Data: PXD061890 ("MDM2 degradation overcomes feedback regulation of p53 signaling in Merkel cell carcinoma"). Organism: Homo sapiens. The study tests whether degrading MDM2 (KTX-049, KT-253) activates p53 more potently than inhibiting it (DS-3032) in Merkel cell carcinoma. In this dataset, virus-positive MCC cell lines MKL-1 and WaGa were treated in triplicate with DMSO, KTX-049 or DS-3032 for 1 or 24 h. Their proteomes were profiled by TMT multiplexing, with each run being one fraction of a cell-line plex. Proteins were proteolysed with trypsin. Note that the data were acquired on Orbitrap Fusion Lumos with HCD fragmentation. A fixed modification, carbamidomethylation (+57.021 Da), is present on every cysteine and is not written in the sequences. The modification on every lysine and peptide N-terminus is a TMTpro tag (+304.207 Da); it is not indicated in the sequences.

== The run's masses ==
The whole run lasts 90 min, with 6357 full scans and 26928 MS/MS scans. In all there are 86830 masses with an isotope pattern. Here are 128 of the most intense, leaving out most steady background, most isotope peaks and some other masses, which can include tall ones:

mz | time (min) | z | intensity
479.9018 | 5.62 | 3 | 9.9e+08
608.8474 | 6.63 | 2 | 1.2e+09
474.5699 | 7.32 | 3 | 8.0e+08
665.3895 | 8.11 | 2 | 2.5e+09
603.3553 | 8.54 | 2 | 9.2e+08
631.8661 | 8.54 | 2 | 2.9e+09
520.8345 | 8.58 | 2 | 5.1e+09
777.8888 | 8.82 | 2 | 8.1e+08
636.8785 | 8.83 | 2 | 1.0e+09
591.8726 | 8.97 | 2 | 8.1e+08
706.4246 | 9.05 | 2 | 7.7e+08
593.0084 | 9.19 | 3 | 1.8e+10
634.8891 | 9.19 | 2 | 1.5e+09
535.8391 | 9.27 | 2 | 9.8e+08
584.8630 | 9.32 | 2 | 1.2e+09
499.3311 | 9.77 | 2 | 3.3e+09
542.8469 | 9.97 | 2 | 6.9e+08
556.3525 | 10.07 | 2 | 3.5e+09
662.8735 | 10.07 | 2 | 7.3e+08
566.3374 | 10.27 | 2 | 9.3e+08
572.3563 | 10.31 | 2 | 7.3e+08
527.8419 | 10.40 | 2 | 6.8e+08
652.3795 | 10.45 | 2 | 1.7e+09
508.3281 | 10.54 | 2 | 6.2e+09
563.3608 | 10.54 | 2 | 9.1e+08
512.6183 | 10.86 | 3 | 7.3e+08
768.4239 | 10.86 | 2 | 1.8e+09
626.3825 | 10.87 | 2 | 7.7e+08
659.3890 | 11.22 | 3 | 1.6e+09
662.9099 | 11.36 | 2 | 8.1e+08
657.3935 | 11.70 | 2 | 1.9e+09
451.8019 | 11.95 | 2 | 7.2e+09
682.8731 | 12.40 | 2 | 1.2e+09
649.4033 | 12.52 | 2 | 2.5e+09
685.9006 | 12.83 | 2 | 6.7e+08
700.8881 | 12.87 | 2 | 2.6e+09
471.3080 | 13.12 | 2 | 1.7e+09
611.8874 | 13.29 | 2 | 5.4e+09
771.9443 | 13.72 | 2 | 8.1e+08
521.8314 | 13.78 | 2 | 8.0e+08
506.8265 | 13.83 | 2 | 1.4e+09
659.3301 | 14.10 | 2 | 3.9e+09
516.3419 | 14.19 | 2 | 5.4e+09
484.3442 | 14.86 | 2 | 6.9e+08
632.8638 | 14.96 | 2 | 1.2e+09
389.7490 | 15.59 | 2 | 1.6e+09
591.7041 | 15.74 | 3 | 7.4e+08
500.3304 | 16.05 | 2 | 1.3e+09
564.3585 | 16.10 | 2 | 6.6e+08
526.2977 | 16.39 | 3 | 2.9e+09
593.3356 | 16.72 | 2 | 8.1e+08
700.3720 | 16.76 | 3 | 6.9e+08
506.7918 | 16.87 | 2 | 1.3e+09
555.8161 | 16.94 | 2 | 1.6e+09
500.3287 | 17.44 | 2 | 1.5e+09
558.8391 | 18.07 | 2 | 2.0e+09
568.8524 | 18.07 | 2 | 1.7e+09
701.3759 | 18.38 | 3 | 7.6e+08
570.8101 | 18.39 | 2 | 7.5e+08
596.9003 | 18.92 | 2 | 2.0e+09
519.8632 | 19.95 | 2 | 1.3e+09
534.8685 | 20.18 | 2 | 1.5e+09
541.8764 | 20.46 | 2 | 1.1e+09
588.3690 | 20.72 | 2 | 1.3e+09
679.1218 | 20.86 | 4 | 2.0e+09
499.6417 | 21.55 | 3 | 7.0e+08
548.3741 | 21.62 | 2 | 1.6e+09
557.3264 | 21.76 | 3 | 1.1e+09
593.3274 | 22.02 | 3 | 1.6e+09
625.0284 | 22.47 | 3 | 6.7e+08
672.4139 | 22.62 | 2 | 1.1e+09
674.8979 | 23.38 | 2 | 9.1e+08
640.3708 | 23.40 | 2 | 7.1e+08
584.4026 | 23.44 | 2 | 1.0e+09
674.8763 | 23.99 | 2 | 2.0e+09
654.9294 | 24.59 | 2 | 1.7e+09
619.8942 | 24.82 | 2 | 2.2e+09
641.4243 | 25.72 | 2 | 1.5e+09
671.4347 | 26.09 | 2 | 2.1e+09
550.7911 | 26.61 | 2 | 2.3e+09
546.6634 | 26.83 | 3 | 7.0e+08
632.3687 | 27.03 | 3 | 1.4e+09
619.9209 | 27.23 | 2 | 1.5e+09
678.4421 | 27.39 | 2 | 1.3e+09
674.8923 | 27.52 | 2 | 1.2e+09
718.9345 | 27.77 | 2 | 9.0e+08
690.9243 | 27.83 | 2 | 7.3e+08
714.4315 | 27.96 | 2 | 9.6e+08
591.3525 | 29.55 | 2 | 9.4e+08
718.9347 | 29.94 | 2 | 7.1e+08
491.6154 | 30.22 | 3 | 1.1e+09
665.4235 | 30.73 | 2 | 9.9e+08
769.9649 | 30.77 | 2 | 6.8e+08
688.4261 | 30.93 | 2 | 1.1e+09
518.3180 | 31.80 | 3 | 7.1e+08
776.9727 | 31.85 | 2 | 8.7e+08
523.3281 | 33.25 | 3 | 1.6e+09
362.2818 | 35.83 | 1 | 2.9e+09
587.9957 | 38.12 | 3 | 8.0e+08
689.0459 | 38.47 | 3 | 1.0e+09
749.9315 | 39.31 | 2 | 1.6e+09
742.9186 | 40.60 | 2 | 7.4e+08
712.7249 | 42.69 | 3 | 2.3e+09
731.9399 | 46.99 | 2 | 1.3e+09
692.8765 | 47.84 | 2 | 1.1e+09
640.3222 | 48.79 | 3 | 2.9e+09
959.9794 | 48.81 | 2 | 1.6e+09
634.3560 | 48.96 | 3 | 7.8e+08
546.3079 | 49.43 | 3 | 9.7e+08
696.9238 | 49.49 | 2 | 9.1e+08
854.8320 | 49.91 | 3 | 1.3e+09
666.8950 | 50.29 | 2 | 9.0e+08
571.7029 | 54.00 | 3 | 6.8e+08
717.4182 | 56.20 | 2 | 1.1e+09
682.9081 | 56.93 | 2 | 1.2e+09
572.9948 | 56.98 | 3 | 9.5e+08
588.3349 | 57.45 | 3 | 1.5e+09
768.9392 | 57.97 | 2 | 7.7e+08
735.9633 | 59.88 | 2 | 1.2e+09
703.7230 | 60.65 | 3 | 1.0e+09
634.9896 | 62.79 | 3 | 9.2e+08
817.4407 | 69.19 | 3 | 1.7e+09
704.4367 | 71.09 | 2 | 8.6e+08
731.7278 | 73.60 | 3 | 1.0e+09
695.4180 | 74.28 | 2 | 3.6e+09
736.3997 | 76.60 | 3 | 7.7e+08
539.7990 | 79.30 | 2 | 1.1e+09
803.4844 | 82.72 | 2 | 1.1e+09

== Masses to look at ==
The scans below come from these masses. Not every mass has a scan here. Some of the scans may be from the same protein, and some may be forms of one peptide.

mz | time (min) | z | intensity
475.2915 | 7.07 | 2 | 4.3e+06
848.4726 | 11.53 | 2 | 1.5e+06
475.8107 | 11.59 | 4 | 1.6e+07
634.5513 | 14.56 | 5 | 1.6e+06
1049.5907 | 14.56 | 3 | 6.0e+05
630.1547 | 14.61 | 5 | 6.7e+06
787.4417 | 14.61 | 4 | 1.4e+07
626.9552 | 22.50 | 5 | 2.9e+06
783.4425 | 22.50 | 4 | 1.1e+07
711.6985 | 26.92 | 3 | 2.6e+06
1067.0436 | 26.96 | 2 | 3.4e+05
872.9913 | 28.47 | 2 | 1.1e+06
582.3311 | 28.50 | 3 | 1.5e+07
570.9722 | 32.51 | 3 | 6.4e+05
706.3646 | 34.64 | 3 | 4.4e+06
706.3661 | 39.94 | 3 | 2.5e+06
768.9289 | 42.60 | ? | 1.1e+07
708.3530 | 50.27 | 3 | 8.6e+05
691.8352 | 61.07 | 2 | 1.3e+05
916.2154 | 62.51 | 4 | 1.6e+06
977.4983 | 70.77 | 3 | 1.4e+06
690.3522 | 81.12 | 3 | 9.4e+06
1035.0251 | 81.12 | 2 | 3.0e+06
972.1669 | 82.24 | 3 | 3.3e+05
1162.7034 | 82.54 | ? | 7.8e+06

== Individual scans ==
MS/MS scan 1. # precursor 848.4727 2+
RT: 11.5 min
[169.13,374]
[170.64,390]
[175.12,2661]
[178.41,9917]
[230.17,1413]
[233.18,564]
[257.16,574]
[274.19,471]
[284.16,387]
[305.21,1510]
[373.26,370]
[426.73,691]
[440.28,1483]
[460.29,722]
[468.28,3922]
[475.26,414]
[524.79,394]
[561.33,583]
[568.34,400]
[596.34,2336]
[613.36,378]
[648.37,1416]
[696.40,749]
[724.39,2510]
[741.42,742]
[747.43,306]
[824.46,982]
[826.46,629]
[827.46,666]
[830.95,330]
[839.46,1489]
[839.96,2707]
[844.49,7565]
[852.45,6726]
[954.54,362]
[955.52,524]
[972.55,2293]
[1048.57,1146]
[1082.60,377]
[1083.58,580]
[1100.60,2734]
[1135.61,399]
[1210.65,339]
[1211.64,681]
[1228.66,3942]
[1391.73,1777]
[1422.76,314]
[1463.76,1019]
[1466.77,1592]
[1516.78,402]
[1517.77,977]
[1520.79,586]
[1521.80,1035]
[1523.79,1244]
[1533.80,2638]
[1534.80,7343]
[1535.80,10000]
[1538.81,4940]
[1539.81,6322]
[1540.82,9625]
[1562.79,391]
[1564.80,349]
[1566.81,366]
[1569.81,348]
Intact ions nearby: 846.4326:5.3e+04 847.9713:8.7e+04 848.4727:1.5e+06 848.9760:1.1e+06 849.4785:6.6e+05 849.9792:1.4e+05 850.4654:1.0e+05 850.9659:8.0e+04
Match: YQQQPVSTSVVR
P(correct): 0.99
Alternative assignments: none in contention
Fragment ions: {"844.49": "y8", "852.45": "b4", "1228.66": "y11", "468.28": "b1", "1100.60": "y10", "839.96": "p-NH3^2", "175.12": "y1", "724.39": "b3", "596.34": "b2", "972.55": "y9", "305.21": "whole tag", "839.46": "p-H2O^2", "440.28": "a1", "648.37": "y6", "1048.57": "b6", "824.46": "a4", "696.40": "a3", "460.29": "y4", "1211.64": "y11-NH3", "827.46": "y8-NH3", "561.33": "y5", "1083.58": "y10-NH3", "257.16": "y2-NH3", "955.52": "y9-NH3", "274.19": "y2", "568.34": "a2", "1135.61": "b7", "284.16": "int. PVS", "1082.60": "y10-H2O", "373.26": "y3", "954.54": "y9-H2O", "1210.65": "y11-H2O", "1422.76": "b10", "747.43": "y7"}

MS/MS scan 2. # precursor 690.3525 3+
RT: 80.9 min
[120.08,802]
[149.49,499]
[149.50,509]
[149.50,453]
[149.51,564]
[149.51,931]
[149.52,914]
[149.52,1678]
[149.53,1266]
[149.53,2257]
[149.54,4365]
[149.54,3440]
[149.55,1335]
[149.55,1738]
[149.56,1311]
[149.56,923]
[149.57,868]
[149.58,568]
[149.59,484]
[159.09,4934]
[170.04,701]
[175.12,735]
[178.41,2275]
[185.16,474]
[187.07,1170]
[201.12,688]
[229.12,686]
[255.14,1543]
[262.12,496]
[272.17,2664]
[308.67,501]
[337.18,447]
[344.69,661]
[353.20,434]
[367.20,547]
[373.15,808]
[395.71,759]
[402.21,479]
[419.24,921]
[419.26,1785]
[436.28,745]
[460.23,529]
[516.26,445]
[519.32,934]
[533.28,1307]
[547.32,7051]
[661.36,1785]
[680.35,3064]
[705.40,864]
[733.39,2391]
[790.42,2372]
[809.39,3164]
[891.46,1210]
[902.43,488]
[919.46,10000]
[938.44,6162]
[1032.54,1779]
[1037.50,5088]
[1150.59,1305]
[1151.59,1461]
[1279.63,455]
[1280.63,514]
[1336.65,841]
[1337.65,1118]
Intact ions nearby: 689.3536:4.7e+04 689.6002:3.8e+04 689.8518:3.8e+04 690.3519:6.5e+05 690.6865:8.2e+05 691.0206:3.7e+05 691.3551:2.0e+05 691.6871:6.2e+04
Match: NQWGEIVEEFNFPR
P(correct): 0.99
Alternative assignments: none in contention
Fragment ions: {"919.46": "b5", "547.32": "b2", "938.44": "y7", "1037.50": "y8", "159.09": "imm. W", "809.39": "y6", "680.35": "y5", "272.17": "y2", "733.39": "b3", "790.42": "b4", "419.26": "b1", "1032.54": "b6", "255.14": "y2-NH3", "1151.59": "y9 M+1", "533.28": "y4", "1150.59": "y9", "891.46": "a5", "187.07": "int. GE", "1337.65": "y11 M+1", "519.32": "a2", "419.24": "y3", "705.40": "a3", "1336.65": "y11", "373.15": "int. WGE", "120.08": "imm. F", "175.12": "y1", "201.12": "int. VE-CO", "229.12": "int. VE", "1280.63": "y10 M+1", "262.12": "int. FN", "902.43": "b5-NH3", "402.21": "y3-NH3", "1279.63": "y10", "516.26": "y4-NH3"}

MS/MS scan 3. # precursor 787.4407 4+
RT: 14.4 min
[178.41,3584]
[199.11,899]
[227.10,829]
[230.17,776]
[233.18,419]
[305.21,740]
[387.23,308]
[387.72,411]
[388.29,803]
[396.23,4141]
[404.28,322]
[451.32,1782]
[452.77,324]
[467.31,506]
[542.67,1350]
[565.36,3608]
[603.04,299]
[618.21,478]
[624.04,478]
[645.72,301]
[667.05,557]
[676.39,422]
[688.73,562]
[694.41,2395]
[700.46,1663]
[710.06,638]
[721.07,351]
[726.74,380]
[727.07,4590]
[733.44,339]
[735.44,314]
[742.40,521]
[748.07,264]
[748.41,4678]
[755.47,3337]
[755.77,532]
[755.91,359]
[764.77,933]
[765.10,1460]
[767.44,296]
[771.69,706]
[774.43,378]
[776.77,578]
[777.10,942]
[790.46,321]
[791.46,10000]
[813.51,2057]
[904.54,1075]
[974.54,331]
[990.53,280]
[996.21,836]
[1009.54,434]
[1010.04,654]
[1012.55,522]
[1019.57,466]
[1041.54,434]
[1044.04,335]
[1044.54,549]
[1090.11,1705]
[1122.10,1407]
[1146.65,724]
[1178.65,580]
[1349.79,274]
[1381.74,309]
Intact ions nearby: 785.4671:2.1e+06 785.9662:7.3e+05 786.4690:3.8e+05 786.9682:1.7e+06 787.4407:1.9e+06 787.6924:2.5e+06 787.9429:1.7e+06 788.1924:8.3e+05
Match: KETKPEPM(ox)EEDLPENK
P(correct): 0.99
Alternative assignments: none in contention
Fragment ions: {"791.46": "y4", "748.41": "b11^3", "396.23": "y4^2", "565.36": "y2", "694.41": "y3", "813.51": "b6^2", "451.32": "y1", "700.46": "b4^2", "1122.10": "b11^2", "542.67": "b6^3", "904.54": "y5", "199.11": "int. PE-CO", "227.10": "int. PE", "305.21": "whole tag", "710.06": "b10^3", "1178.65": "b12^2", "667.05": "b9^3", "467.31": "b4^3", "618.21": "int. PM(ox)EED", "624.04": "b8^3", "1019.57": "y6", "676.39": "y3-H2O", "387.72": "y4-NH3^2", "774.43": "y4-NH3", "452.77": "y5^2", "387.23": "y4-H2O^2"}

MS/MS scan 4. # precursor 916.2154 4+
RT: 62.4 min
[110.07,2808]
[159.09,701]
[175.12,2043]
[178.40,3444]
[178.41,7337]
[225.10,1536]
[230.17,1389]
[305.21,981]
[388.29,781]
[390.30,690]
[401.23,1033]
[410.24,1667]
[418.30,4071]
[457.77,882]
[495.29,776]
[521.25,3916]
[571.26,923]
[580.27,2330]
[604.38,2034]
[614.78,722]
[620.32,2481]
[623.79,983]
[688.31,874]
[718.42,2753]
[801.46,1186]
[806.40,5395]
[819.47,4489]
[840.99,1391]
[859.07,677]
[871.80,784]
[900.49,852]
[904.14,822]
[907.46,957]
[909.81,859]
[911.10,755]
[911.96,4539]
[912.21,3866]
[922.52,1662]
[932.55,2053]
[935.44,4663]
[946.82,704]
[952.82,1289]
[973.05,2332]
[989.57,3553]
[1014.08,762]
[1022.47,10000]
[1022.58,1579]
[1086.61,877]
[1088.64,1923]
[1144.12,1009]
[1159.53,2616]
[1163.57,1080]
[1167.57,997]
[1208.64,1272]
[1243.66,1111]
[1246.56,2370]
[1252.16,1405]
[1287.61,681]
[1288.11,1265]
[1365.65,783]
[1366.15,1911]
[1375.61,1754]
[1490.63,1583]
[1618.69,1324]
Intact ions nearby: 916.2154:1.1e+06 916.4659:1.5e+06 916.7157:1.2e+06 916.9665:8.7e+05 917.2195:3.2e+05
Match: LWNTLGVCKYTVQDESHSEWVSCVR
P(correct): 0.99
Alternative assignments: none in contention
Fragment ions: {"1022.47": "y8", "806.40": "y6", "935.44": "y7", "911.96": "p-NH3^4", "819.47": "b4", "418.30": "b1", "521.25": "y4", "912.21": "p-NH3^4 M+1", "989.57": "b6", "110.07": "imm. H", "718.42": "b3", "1159.53": "y9", "620.32": "y5", "1246.56": "y10", "973.05": "b11^2", "580.27": "y9^2", "932.55": "b5", "175.12": "y1", "604.38": "b2", "1088.64": "b7", "1366.15": "y20^2 M+1", "1375.61": "y11", "922.52": "b10^2", "1490.63": "y12", "1022.58": "b12^2", "225.10": "int. SH", "1252.16": "b16^2", "840.99": "b9^2", "1618.69": "y13", "952.82": "b19^3", "1208.64": "b15^2", "1288.11": "y18^2 M+1", "801.46": "b4-H2O", "1243.66": "b16-NH3^2", "1144.12": "b14^2", "623.79": "y10^2", "305.21": "whole tag", "571.26": "y9-H2O^2", "1086.61": "b13^2", "688.31": "y11^2", "909.81": "b18^3", "1365.65": "y20^2", "614.78": "y10-H2O^2", "159.09": "imm. W", "390.30": "a1", "1287.61": "y18^2"}

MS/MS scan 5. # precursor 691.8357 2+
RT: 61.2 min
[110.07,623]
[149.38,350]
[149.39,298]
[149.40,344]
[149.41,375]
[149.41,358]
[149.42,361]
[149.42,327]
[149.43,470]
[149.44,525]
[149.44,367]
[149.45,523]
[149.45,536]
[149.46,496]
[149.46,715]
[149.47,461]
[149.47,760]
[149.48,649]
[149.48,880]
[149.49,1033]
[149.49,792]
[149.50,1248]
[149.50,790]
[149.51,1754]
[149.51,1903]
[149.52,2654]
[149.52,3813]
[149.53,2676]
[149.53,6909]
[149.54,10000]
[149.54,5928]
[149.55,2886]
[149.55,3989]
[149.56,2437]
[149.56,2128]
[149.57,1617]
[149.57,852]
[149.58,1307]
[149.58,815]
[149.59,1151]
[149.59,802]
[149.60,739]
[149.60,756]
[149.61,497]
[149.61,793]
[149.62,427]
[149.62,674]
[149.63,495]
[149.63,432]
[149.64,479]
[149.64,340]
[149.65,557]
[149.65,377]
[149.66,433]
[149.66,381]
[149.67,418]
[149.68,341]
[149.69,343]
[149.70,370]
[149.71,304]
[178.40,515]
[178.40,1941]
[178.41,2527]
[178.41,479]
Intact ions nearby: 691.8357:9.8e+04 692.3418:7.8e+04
Match: unknown

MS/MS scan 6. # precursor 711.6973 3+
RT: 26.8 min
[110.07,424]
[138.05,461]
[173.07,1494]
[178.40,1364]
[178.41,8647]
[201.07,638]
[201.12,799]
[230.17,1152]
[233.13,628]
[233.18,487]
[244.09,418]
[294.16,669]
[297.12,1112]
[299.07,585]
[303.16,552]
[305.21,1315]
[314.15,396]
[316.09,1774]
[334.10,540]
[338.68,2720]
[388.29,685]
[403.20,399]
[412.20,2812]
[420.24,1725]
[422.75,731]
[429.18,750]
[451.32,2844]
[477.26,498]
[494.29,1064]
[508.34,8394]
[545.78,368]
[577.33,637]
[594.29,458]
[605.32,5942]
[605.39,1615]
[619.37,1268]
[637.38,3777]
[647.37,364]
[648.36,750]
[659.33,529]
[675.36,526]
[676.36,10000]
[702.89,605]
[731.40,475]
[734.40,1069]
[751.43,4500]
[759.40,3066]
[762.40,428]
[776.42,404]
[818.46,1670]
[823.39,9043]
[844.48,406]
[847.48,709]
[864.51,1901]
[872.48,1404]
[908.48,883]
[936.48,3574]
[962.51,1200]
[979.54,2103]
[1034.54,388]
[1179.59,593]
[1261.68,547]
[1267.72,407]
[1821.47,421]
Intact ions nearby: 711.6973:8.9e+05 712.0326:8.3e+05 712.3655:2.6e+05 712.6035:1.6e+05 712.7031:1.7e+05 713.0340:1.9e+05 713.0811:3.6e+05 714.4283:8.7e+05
Match: DGQAM(ox)LW(diox)DLNEGK
P(correct): 0.90
Alternative assignments: none in contention
Fragment ions: {"676.36": "b4", "823.39": "b5", "508.34": "y2", "605.32": "b3", "751.43": "y4", "637.38": "y3", "936.48": "b6", "759.40": "b5-CH4SO", "451.32": "y1", "979.54": "y6", "864.51": "y5", "420.24": "b1", "872.48": "b6-CH4SO", "305.21": "whole tag", "619.37": "y3-H2O", "962.51": "y6-NH3", "734.40": "y4-NH3", "908.48": "a6", "648.36": "a4", "847.48": "y5-NH3", "577.33": "a3", "1179.59": "y7-H2O", "334.10": "int. W(diox)D", "659.33": "b4-NH3", "477.26": "b2", "244.09": "int. NE"}

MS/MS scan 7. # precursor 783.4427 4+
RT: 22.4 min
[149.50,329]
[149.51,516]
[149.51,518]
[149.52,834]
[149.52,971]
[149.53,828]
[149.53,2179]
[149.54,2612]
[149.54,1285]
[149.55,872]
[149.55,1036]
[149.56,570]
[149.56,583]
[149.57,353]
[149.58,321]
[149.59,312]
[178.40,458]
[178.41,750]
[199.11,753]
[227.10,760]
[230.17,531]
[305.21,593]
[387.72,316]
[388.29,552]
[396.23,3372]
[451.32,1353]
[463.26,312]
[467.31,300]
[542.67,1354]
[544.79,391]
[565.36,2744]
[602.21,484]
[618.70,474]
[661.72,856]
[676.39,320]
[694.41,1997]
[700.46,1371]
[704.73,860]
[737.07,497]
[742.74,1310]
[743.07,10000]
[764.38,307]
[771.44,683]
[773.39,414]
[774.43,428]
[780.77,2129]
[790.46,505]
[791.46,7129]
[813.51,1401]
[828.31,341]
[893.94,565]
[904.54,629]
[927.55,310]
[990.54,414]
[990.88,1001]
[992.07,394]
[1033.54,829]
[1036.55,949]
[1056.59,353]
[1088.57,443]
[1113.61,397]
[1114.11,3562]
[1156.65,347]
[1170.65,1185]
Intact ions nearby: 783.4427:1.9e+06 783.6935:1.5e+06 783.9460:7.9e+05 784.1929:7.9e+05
Against scan 3, the neutral mass is about 15.99 Da lighter. The peaks in common include that scan's b6^2, b6^3, y1, y2, y3, y4, y4^2 and y5. Shifted by that mass, divided by the ion's charge: that scan's b8^3 to 618.70, b9^3 to 661.72, b10^3 to 704.73, b11^2 to 1114.11, b11^3 to 743.07.
Match: KETKPEPMEEDLPENK
P(correct): 0.99
Alternative assignments: none in contention
Fragment ions: {"743.07": "b11^3", "791.46": "y4", "1114.11": "b11^2", "396.23": "y4^2", "565.36": "y2", "780.77": "b12^3", "694.41": "y3", "813.51": "b6^2", "700.46": "b4^2", "542.67": "b6^3", "451.32": "y1", "1170.65": "b12^2", "704.73": "b10^3", "661.72": "b9^3", "227.10": "int. PE", "199.11": "int. PE-CO", "904.54": "y5", "305.21": "whole tag", "602.21": "int. PMEED", "618.70": "b8^3", "774.43": "y4-NH3", "992.07": "b9^2", "1056.59": "b10^2", "676.39": "y3-H2O", "387.72": "y4-NH3^2", "927.55": "b8^2", "467.31": "b4^3"}

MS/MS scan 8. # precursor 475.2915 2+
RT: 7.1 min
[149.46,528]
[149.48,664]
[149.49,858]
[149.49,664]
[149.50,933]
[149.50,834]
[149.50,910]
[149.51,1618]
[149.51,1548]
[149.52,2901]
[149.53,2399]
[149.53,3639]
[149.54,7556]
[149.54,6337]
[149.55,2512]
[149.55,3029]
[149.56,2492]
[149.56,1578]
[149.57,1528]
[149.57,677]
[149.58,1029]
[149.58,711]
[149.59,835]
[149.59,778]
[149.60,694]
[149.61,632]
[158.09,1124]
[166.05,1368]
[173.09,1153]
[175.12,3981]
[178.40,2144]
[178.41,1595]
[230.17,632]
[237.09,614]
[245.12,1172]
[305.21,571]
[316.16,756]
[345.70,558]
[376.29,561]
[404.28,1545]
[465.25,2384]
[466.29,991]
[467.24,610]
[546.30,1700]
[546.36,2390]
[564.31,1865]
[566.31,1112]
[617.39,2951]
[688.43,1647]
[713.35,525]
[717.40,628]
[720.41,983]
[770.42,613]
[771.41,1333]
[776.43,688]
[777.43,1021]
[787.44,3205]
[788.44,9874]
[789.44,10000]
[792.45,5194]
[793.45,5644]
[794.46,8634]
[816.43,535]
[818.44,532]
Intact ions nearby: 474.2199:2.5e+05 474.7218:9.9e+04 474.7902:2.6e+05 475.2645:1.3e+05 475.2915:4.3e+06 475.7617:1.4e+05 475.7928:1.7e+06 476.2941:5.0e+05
Match: VAAAASR
P(correct): 0.90
Alternative assignments: none in contention
Fragment ions: {"175.12": "y1", "617.39": "b4", "546.36": "b3", "546.30": "y6", "688.43": "b5", "404.28": "b1", "245.12": "y2-NH3", "158.09": "y1-NH3", "466.29": "p-H2O^2", "316.16": "y3-NH3", "305.21": "whole tag", "376.29": "a1"}

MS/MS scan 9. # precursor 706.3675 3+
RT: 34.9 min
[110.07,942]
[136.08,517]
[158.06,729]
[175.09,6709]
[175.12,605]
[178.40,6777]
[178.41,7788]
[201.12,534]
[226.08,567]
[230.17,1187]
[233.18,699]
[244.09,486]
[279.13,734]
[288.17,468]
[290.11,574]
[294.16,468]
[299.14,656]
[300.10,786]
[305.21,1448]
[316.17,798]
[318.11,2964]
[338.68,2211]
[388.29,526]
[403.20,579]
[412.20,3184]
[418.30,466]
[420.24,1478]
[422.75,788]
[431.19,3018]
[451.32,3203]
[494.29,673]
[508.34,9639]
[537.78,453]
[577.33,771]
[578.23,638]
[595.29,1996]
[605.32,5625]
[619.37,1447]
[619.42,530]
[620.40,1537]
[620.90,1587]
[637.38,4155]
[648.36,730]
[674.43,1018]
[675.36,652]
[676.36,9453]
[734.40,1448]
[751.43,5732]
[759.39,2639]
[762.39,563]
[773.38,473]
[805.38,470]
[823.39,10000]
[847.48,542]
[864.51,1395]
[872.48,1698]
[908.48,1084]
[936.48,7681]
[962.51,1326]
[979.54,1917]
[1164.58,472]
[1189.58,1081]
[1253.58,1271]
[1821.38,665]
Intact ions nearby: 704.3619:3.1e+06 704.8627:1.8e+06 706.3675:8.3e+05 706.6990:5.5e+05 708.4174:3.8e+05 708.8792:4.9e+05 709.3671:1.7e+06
Compared with scan 6, the neutral mass is about 15.99 Da lighter. The peaks in common include that scan's b5, b6, y1, y2, y3, y4, y5 and y6.
Match: DGQAM(ox)LW(ox)DLNEGK
P(correct): 0.90
Alternative assignments: none in contention
Fragment ions: {"823.39": "b5", "508.34": "y2", "676.36": "b4", "936.48": "b6", "751.43": "y4", "605.32": "b3", "637.38": "y3", "451.32": "y1", "431.19": "int. LW(ox)D", "318.11": "int. W(ox)D", "759.39": "b5-CH4SO", "979.54": "y6", "872.48": "b6-CH4SO", "420.24": "b1", "305.21": "whole tag", "734.40": "y4-NH3", "619.37": "y3-H2O", "864.51": "y5", "962.51": "y6-NH3", "1253.58": "b8", "908.48": "a6", "1189.58": "b8-CH4SO", "316.17": "int. LW(ox)", "577.33": "a3", "648.36": "a4", "578.23": "int. M(ox)LW(ox)D", "290.11": "int. W(ox)D-CO", "226.08": "int. NE-H2O", "847.48": "y5-NH3", "244.09": "int. NE", "1164.58": "y7-NH3", "805.38": "b5-H2O", "288.17": "int. LW(ox)-CO"}

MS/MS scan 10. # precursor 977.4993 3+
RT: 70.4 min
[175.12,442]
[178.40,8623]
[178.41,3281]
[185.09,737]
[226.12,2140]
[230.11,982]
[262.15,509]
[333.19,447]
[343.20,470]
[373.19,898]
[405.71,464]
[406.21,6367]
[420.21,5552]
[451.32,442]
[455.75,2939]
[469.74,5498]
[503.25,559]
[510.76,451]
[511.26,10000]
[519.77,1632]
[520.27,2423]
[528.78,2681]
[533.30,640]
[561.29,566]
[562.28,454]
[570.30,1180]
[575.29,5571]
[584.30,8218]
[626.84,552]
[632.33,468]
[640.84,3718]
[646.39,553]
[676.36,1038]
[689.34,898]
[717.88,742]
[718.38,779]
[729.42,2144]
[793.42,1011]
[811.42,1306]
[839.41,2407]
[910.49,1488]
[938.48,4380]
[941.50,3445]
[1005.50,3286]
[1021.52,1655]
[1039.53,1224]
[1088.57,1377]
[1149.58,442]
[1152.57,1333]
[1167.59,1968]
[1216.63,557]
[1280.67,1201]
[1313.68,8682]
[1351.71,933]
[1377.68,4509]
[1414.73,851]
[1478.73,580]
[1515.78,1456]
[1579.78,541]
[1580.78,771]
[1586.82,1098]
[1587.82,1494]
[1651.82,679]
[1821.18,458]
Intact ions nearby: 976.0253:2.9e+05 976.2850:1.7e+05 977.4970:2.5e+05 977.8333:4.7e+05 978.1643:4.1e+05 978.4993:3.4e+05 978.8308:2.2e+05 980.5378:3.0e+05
Match: GHN(-nh3)GWVTQIATTPQFPDM(ox)ILSASR
P(correct): 0.70
Alternative assignments: none in contention
Fragment ions: {"511.26": "b7-H2O^2", "1313.68": "y12-CH4SO", "584.30": "b8^2", "575.29": "b8-H2O^2", "420.21": "b5^2", "469.74": "b6^2", "1377.68": "y12", "938.48": "b6", "640.84": "b9^2", "941.50": "y9-CH4SO", "1005.50": "y9", "520.27": "b7^2", "839.41": "b5", "729.42": "y7-CH4SO", "226.12": "int. PQ", "1167.59": "b8", "1021.52": "b7-H2O", "1587.82": "y15-CH4SO M+1", "910.49": "a6", "1515.78": "y14-CH4SO", "1088.57": "y10-CH4SO", "1152.57": "y10", "811.42": "a5", "1039.53": "b7", "1280.67": "b9", "1586.82": "y15-CH4SO", "676.36": "b10^2", "793.42": "y7", "230.11": "int. TQ", "1351.71": "b10", "373.19": "int. PQF", "689.34": "y12^2", "1414.73": "y13-CH4SO", "718.38": "b11-H2O^2 M+1", "1580.78": "y14 M+1", "717.88": "b11-H2O^2", "533.30": "y5", "1478.73": "y13", "503.25": "y9^2", "1216.63": "y11-CH4SO", "646.39": "y6", "1579.78": "y14", "262.15": "y2", "343.20": "int. TQI", "632.33": "b9-NH3^2", "333.19": "y3", "1149.58": "b8-H2O", "175.12": "y1"}

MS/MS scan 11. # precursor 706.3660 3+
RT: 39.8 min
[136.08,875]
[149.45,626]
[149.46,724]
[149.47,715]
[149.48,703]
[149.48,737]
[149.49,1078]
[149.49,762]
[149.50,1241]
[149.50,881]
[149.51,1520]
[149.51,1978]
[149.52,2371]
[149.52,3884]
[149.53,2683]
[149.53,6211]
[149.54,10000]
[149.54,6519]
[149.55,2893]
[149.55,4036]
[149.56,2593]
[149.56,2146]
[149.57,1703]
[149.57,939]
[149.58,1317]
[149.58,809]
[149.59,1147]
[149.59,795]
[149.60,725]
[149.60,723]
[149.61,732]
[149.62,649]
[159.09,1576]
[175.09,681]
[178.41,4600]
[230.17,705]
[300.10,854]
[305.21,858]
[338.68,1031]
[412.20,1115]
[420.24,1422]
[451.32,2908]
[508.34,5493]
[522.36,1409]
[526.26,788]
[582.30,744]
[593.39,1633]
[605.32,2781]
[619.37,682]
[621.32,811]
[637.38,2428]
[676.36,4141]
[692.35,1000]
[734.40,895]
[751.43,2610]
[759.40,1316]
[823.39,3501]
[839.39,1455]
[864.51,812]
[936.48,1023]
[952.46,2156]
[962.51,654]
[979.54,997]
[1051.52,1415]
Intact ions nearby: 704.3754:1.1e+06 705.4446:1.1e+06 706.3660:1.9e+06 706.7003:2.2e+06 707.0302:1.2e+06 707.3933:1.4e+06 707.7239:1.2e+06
Compared with scan 6, this peptide measures about 15.99 Da lighter. The peaks in common include scan 6's b3, b4, y1, y2, y3, y4, y5 and y6.
Match: DGQAM(diox)LWDLNEGK
P(correct): 0.90
Alternative assignments: none in contention
Fragment ions: {"508.34": "y2", "676.36": "b4", "451.32": "y1", "605.32": "b3", "751.43": "y4", "637.38": "y3", "159.09": "imm. W", "839.39": "b5", "420.24": "b1", "979.54": "y6", "734.40": "y4-NH3", "305.21": "whole tag", "864.51": "y5", "619.37": "y3-H2O", "962.51": "y6-NH3"}

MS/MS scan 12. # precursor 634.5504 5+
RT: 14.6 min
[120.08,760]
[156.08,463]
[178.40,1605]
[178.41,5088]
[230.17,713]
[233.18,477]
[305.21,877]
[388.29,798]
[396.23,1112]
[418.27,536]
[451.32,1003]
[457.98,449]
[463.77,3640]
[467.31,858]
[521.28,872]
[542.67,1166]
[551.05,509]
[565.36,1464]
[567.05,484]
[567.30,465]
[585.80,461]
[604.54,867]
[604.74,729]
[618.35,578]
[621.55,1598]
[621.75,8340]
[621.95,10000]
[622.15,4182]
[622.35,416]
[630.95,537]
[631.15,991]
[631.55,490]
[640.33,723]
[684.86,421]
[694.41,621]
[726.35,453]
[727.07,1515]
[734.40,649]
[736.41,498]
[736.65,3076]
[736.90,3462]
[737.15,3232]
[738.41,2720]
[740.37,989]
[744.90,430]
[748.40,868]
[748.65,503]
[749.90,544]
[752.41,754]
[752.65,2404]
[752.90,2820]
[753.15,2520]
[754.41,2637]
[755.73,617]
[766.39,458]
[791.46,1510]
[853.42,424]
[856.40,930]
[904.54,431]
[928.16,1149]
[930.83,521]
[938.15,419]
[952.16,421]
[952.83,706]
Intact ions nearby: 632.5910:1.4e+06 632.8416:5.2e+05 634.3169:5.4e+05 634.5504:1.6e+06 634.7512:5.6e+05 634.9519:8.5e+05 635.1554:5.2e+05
Match: KETKPEPM(ox)EEDLPENK with a sodium ion in place of a proton (+21.982 Da); the site is not settled
P(correct): 0.35
Alternative assignments: none in contention
Fragment ions: {"621.95": "p-CH4SO^5 M+1", "621.75": "p-CH4SO^5", "622.15": "p-CH4SO^5 M+2", "791.46": "y4", "565.36": "y2", "542.67": "b6^3", "396.23": "y4^2", "451.32": "y1", "631.15": "p-NH3^5", "305.21": "whole tag", "521.28": "y6^2", "467.31": "b4^3", "694.41": "y3", "755.73": "b11^3", "630.95": "p-H2O^5", "585.80": "y7^2", "904.54": "y5", "622.35": "p-CH4SO^5 M+3"}

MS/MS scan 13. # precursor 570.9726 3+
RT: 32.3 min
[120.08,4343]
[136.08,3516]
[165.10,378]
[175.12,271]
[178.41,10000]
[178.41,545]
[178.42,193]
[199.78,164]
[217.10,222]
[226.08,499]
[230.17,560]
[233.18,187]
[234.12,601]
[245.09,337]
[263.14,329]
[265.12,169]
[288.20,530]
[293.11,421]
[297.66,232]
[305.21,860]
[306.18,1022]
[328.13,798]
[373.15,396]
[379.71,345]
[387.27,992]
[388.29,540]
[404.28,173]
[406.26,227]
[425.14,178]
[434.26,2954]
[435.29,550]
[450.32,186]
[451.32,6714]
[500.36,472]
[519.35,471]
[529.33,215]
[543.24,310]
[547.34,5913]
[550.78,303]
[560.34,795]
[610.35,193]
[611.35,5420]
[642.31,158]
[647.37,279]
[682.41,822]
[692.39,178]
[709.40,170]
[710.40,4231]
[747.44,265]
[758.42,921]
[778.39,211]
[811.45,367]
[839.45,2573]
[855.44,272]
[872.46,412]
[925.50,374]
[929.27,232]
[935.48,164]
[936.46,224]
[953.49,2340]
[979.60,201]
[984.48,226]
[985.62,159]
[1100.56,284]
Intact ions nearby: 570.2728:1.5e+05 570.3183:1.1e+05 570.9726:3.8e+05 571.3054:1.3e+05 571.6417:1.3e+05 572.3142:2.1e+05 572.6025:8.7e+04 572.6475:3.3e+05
Match: ELYENFCK
P(correct): 0.99
Alternative assignments: none in contention
Fragment ions: {"451.32": "y1", "547.34": "b2", "611.35": "y2", "120.08": "imm. F", "710.40": "b3", "136.08": "imm. Y", "434.26": "b1", "839.45": "b4", "953.49": "b5", "306.18": "y2^2", "758.42": "y3", "305.21": "whole tag", "682.41": "a3", "519.35": "a2", "293.11": "int. YE", "872.46": "y4", "925.50": "a5", "811.45": "a4", "379.71": "y3^2", "1100.56": "b6", "855.44": "y4-NH3", "297.66": "y2-NH3^2", "406.26": "a1", "984.48": "y5-NH3", "936.46": "b5-NH3", "529.33": "b2-H2O", "692.39": "b3-H2O", "265.12": "int. YE-CO", "935.48": "b5-H2O"}

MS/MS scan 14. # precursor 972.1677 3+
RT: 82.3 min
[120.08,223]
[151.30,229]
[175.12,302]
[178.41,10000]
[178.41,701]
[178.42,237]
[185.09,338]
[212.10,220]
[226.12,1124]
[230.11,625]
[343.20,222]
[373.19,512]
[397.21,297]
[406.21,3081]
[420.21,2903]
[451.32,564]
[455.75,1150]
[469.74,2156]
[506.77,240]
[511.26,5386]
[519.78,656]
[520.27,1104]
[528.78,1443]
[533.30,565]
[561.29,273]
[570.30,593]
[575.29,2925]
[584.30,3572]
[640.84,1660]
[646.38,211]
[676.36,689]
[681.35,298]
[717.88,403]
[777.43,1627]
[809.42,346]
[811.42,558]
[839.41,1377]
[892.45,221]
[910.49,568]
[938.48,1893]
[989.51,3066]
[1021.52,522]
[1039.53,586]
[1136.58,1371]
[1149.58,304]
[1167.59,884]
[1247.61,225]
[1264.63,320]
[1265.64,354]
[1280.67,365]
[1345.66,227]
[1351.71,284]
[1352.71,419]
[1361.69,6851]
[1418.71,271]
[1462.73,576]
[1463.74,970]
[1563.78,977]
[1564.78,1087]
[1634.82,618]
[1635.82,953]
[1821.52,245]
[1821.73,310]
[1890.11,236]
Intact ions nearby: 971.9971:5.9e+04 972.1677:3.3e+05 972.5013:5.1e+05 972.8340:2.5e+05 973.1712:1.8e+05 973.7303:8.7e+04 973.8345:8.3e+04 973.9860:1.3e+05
Match: GHN(-nh3)GWVTQIATTPQFPDMILSASR
P(correct): 0.70
Alternative assignments: none in contention
Fragment ions: {"1361.69": "y12", "511.26": "b7-H2O^2", "584.30": "b8^2", "989.51": "y9", "575.29": "b8-H2O^2", "420.21": "b5^2", "469.74": "b6^2", "938.48": "b6", "640.84": "b9^2", "777.43": "y7", "839.41": "b5", "1136.58": "y10", "226.12": "int. PQ", "520.27": "b7^2", "1564.78": "y14 M+1", "1563.78": "y14", "1463.74": "y13 M+1", "1635.82": "y15 M+1", "1167.59": "b8", "676.36": "b10^2", "230.11": "int. TQ", "1634.82": "y15", "570.30": "int. PDMIL", "1039.53": "b7", "1462.73": "y13", "910.49": "a6", "533.30": "y5", "811.42": "a5", "1021.52": "b7-H2O", "373.19": "int. PQF", "1352.71": "b10 M+1", "717.88": "b11-H2O^2", "1280.67": "b9", "1265.64": "y11 M+1", "1264.63": "y11", "1149.58": "b8-H2O", "175.12": "y1", "681.35": "y12^2", "1351.71": "b10", "1247.61": "y11-NH3", "120.08": "imm. F", "343.20": "int. TQI", "892.45": "y8", "212.10": "int. TQ-H2O", "646.38": "y6"}

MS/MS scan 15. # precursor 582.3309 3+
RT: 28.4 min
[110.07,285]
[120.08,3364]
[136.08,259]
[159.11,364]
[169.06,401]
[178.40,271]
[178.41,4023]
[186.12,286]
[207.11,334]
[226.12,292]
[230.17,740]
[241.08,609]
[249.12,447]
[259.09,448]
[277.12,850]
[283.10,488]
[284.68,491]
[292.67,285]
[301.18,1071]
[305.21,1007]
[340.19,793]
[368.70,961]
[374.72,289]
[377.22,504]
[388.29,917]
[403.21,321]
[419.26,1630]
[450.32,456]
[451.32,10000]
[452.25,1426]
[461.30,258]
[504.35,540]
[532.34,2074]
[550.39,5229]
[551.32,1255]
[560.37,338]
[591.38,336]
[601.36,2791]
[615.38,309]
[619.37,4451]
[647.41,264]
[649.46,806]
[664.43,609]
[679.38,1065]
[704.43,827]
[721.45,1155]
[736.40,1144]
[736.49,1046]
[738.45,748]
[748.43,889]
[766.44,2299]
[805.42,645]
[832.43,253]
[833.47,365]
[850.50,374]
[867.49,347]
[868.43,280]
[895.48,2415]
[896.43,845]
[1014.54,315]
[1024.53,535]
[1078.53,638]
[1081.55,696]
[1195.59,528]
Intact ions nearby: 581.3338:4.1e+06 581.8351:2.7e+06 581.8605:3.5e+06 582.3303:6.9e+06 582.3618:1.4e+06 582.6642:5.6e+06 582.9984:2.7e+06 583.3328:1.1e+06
Match: NLSFEEGNVK
P(correct): 0.99
Alternative assignments: none in contention
Fragment ions: {"451.32": "y1", "550.39": "y2", "619.37": "b3", "120.08": "imm. F", "601.36": "b3-H2O", "895.48": "b5", "766.44": "b4", "532.34": "b2", "419.26": "b1", "721.45": "y4", "305.21": "whole tag", "748.43": "b4-H2O", "277.12": "int. FE", "704.43": "y4-NH3", "738.45": "a4", "1081.55": "b7", "241.08": "int. EE-H2O", "664.43": "y3", "504.35": "a2", "1024.53": "b6", "1195.59": "b8", "259.09": "int. EE", "249.12": "int. FE-CO", "850.50": "y5", "833.47": "y5-NH3", "867.49": "a5", "591.38": "a3", "647.41": "y3-NH3"}

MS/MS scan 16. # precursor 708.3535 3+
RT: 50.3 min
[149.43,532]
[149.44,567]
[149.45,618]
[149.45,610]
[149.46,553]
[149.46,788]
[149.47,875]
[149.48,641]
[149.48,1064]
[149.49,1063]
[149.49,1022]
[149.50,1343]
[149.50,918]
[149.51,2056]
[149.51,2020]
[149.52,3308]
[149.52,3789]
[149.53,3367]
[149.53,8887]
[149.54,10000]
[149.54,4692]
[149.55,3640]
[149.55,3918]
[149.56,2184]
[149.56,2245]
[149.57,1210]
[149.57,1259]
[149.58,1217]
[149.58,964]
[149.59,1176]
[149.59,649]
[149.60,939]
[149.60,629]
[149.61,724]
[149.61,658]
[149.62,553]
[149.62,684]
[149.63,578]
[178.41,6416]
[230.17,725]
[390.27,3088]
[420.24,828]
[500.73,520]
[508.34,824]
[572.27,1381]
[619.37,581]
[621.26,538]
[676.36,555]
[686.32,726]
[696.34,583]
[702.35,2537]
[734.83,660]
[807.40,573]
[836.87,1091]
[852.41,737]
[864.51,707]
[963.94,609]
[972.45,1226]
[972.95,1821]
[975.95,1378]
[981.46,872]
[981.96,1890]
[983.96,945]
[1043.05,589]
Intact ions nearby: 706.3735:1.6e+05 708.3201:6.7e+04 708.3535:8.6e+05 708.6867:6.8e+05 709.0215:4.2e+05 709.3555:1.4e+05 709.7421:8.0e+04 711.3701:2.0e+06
Match: unknown

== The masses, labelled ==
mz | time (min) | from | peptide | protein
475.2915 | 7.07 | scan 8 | VAAAASR | ATL3
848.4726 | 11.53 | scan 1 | YQQQPVSTSVVR | ARID2
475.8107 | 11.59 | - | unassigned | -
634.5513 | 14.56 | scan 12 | KETKPEPM(ox)EEDLPENK and a sodium ion in place of a proton (+21.982 Da), position not fixed by the fragments (only a guess) | STIP1, if the peptide is right
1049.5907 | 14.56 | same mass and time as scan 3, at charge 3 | KETKPEPM(ox)EEDLPENK | STIP1
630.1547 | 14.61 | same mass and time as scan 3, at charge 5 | KETKPEPM(ox)EEDLPENK | STIP1
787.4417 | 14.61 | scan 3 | KETKPEPM(ox)EEDLPENK | STIP1
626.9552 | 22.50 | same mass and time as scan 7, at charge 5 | KETKPEPMEEDLPENK | STIP1
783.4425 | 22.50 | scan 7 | KETKPEPMEEDLPENK | STIP1
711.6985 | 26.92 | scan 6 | DGQAM(ox)LW(diox)DLNEGK | RACK1
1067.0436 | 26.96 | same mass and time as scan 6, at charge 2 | DGQAM(ox)LW(diox)DLNEGK | RACK1
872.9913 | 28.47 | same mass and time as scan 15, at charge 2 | NLSFEEGNVK | ARID2
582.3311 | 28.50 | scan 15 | NLSFEEGNVK | ARID2
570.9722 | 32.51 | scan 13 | ELYENFCK | ATL3
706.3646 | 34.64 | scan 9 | DGQAM(ox)LW(ox)DLNEGK | RACK1
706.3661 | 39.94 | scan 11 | DGQAM(diox)LWDLNEGK | RACK1
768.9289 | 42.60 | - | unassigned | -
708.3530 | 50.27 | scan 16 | unassigned | -
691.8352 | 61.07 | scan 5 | unassigned | -
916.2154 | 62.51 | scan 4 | LWNTLGVCKYTVQDESHSEWVSCVR | RACK1
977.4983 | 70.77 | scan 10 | GHN(-nh3)GWVTQIATTPQFPDM(ox)ILSASR (uncertain) | RACK1, if the peptide is right
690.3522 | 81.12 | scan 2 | NQWGEIVEEFNFPR | ARID2
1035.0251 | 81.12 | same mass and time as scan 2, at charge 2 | NQWGEIVEEFNFPR | ARID2
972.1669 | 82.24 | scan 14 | GHN(-nh3)GWVTQIATTPQFPDMILSASR (uncertain) | RACK1, if the peptide is right
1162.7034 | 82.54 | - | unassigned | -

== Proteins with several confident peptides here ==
- Scans 1, 2 and 15: 3 peptides of AT-rich interactive domain-containing protein 2 (ARID2, Q68CP9). These scans cover residues 67-80, 295-304 and 612-623 of its 1835 residues.
- Scans 4, 6, 9 and 11: 2 peptides of Small ribosomal subunit protein RACK1 (RACK1, P63244). These scans cover residues 131-155 and 213-225 of its 317 residues. Scans 10 and 14 may belong here too.
- Scans 8 and 13: 2 peptides of Atlastin-3 (ATL3, Q6DD88). These scans cover residues 7-13 and 423-430 of its 541 residues.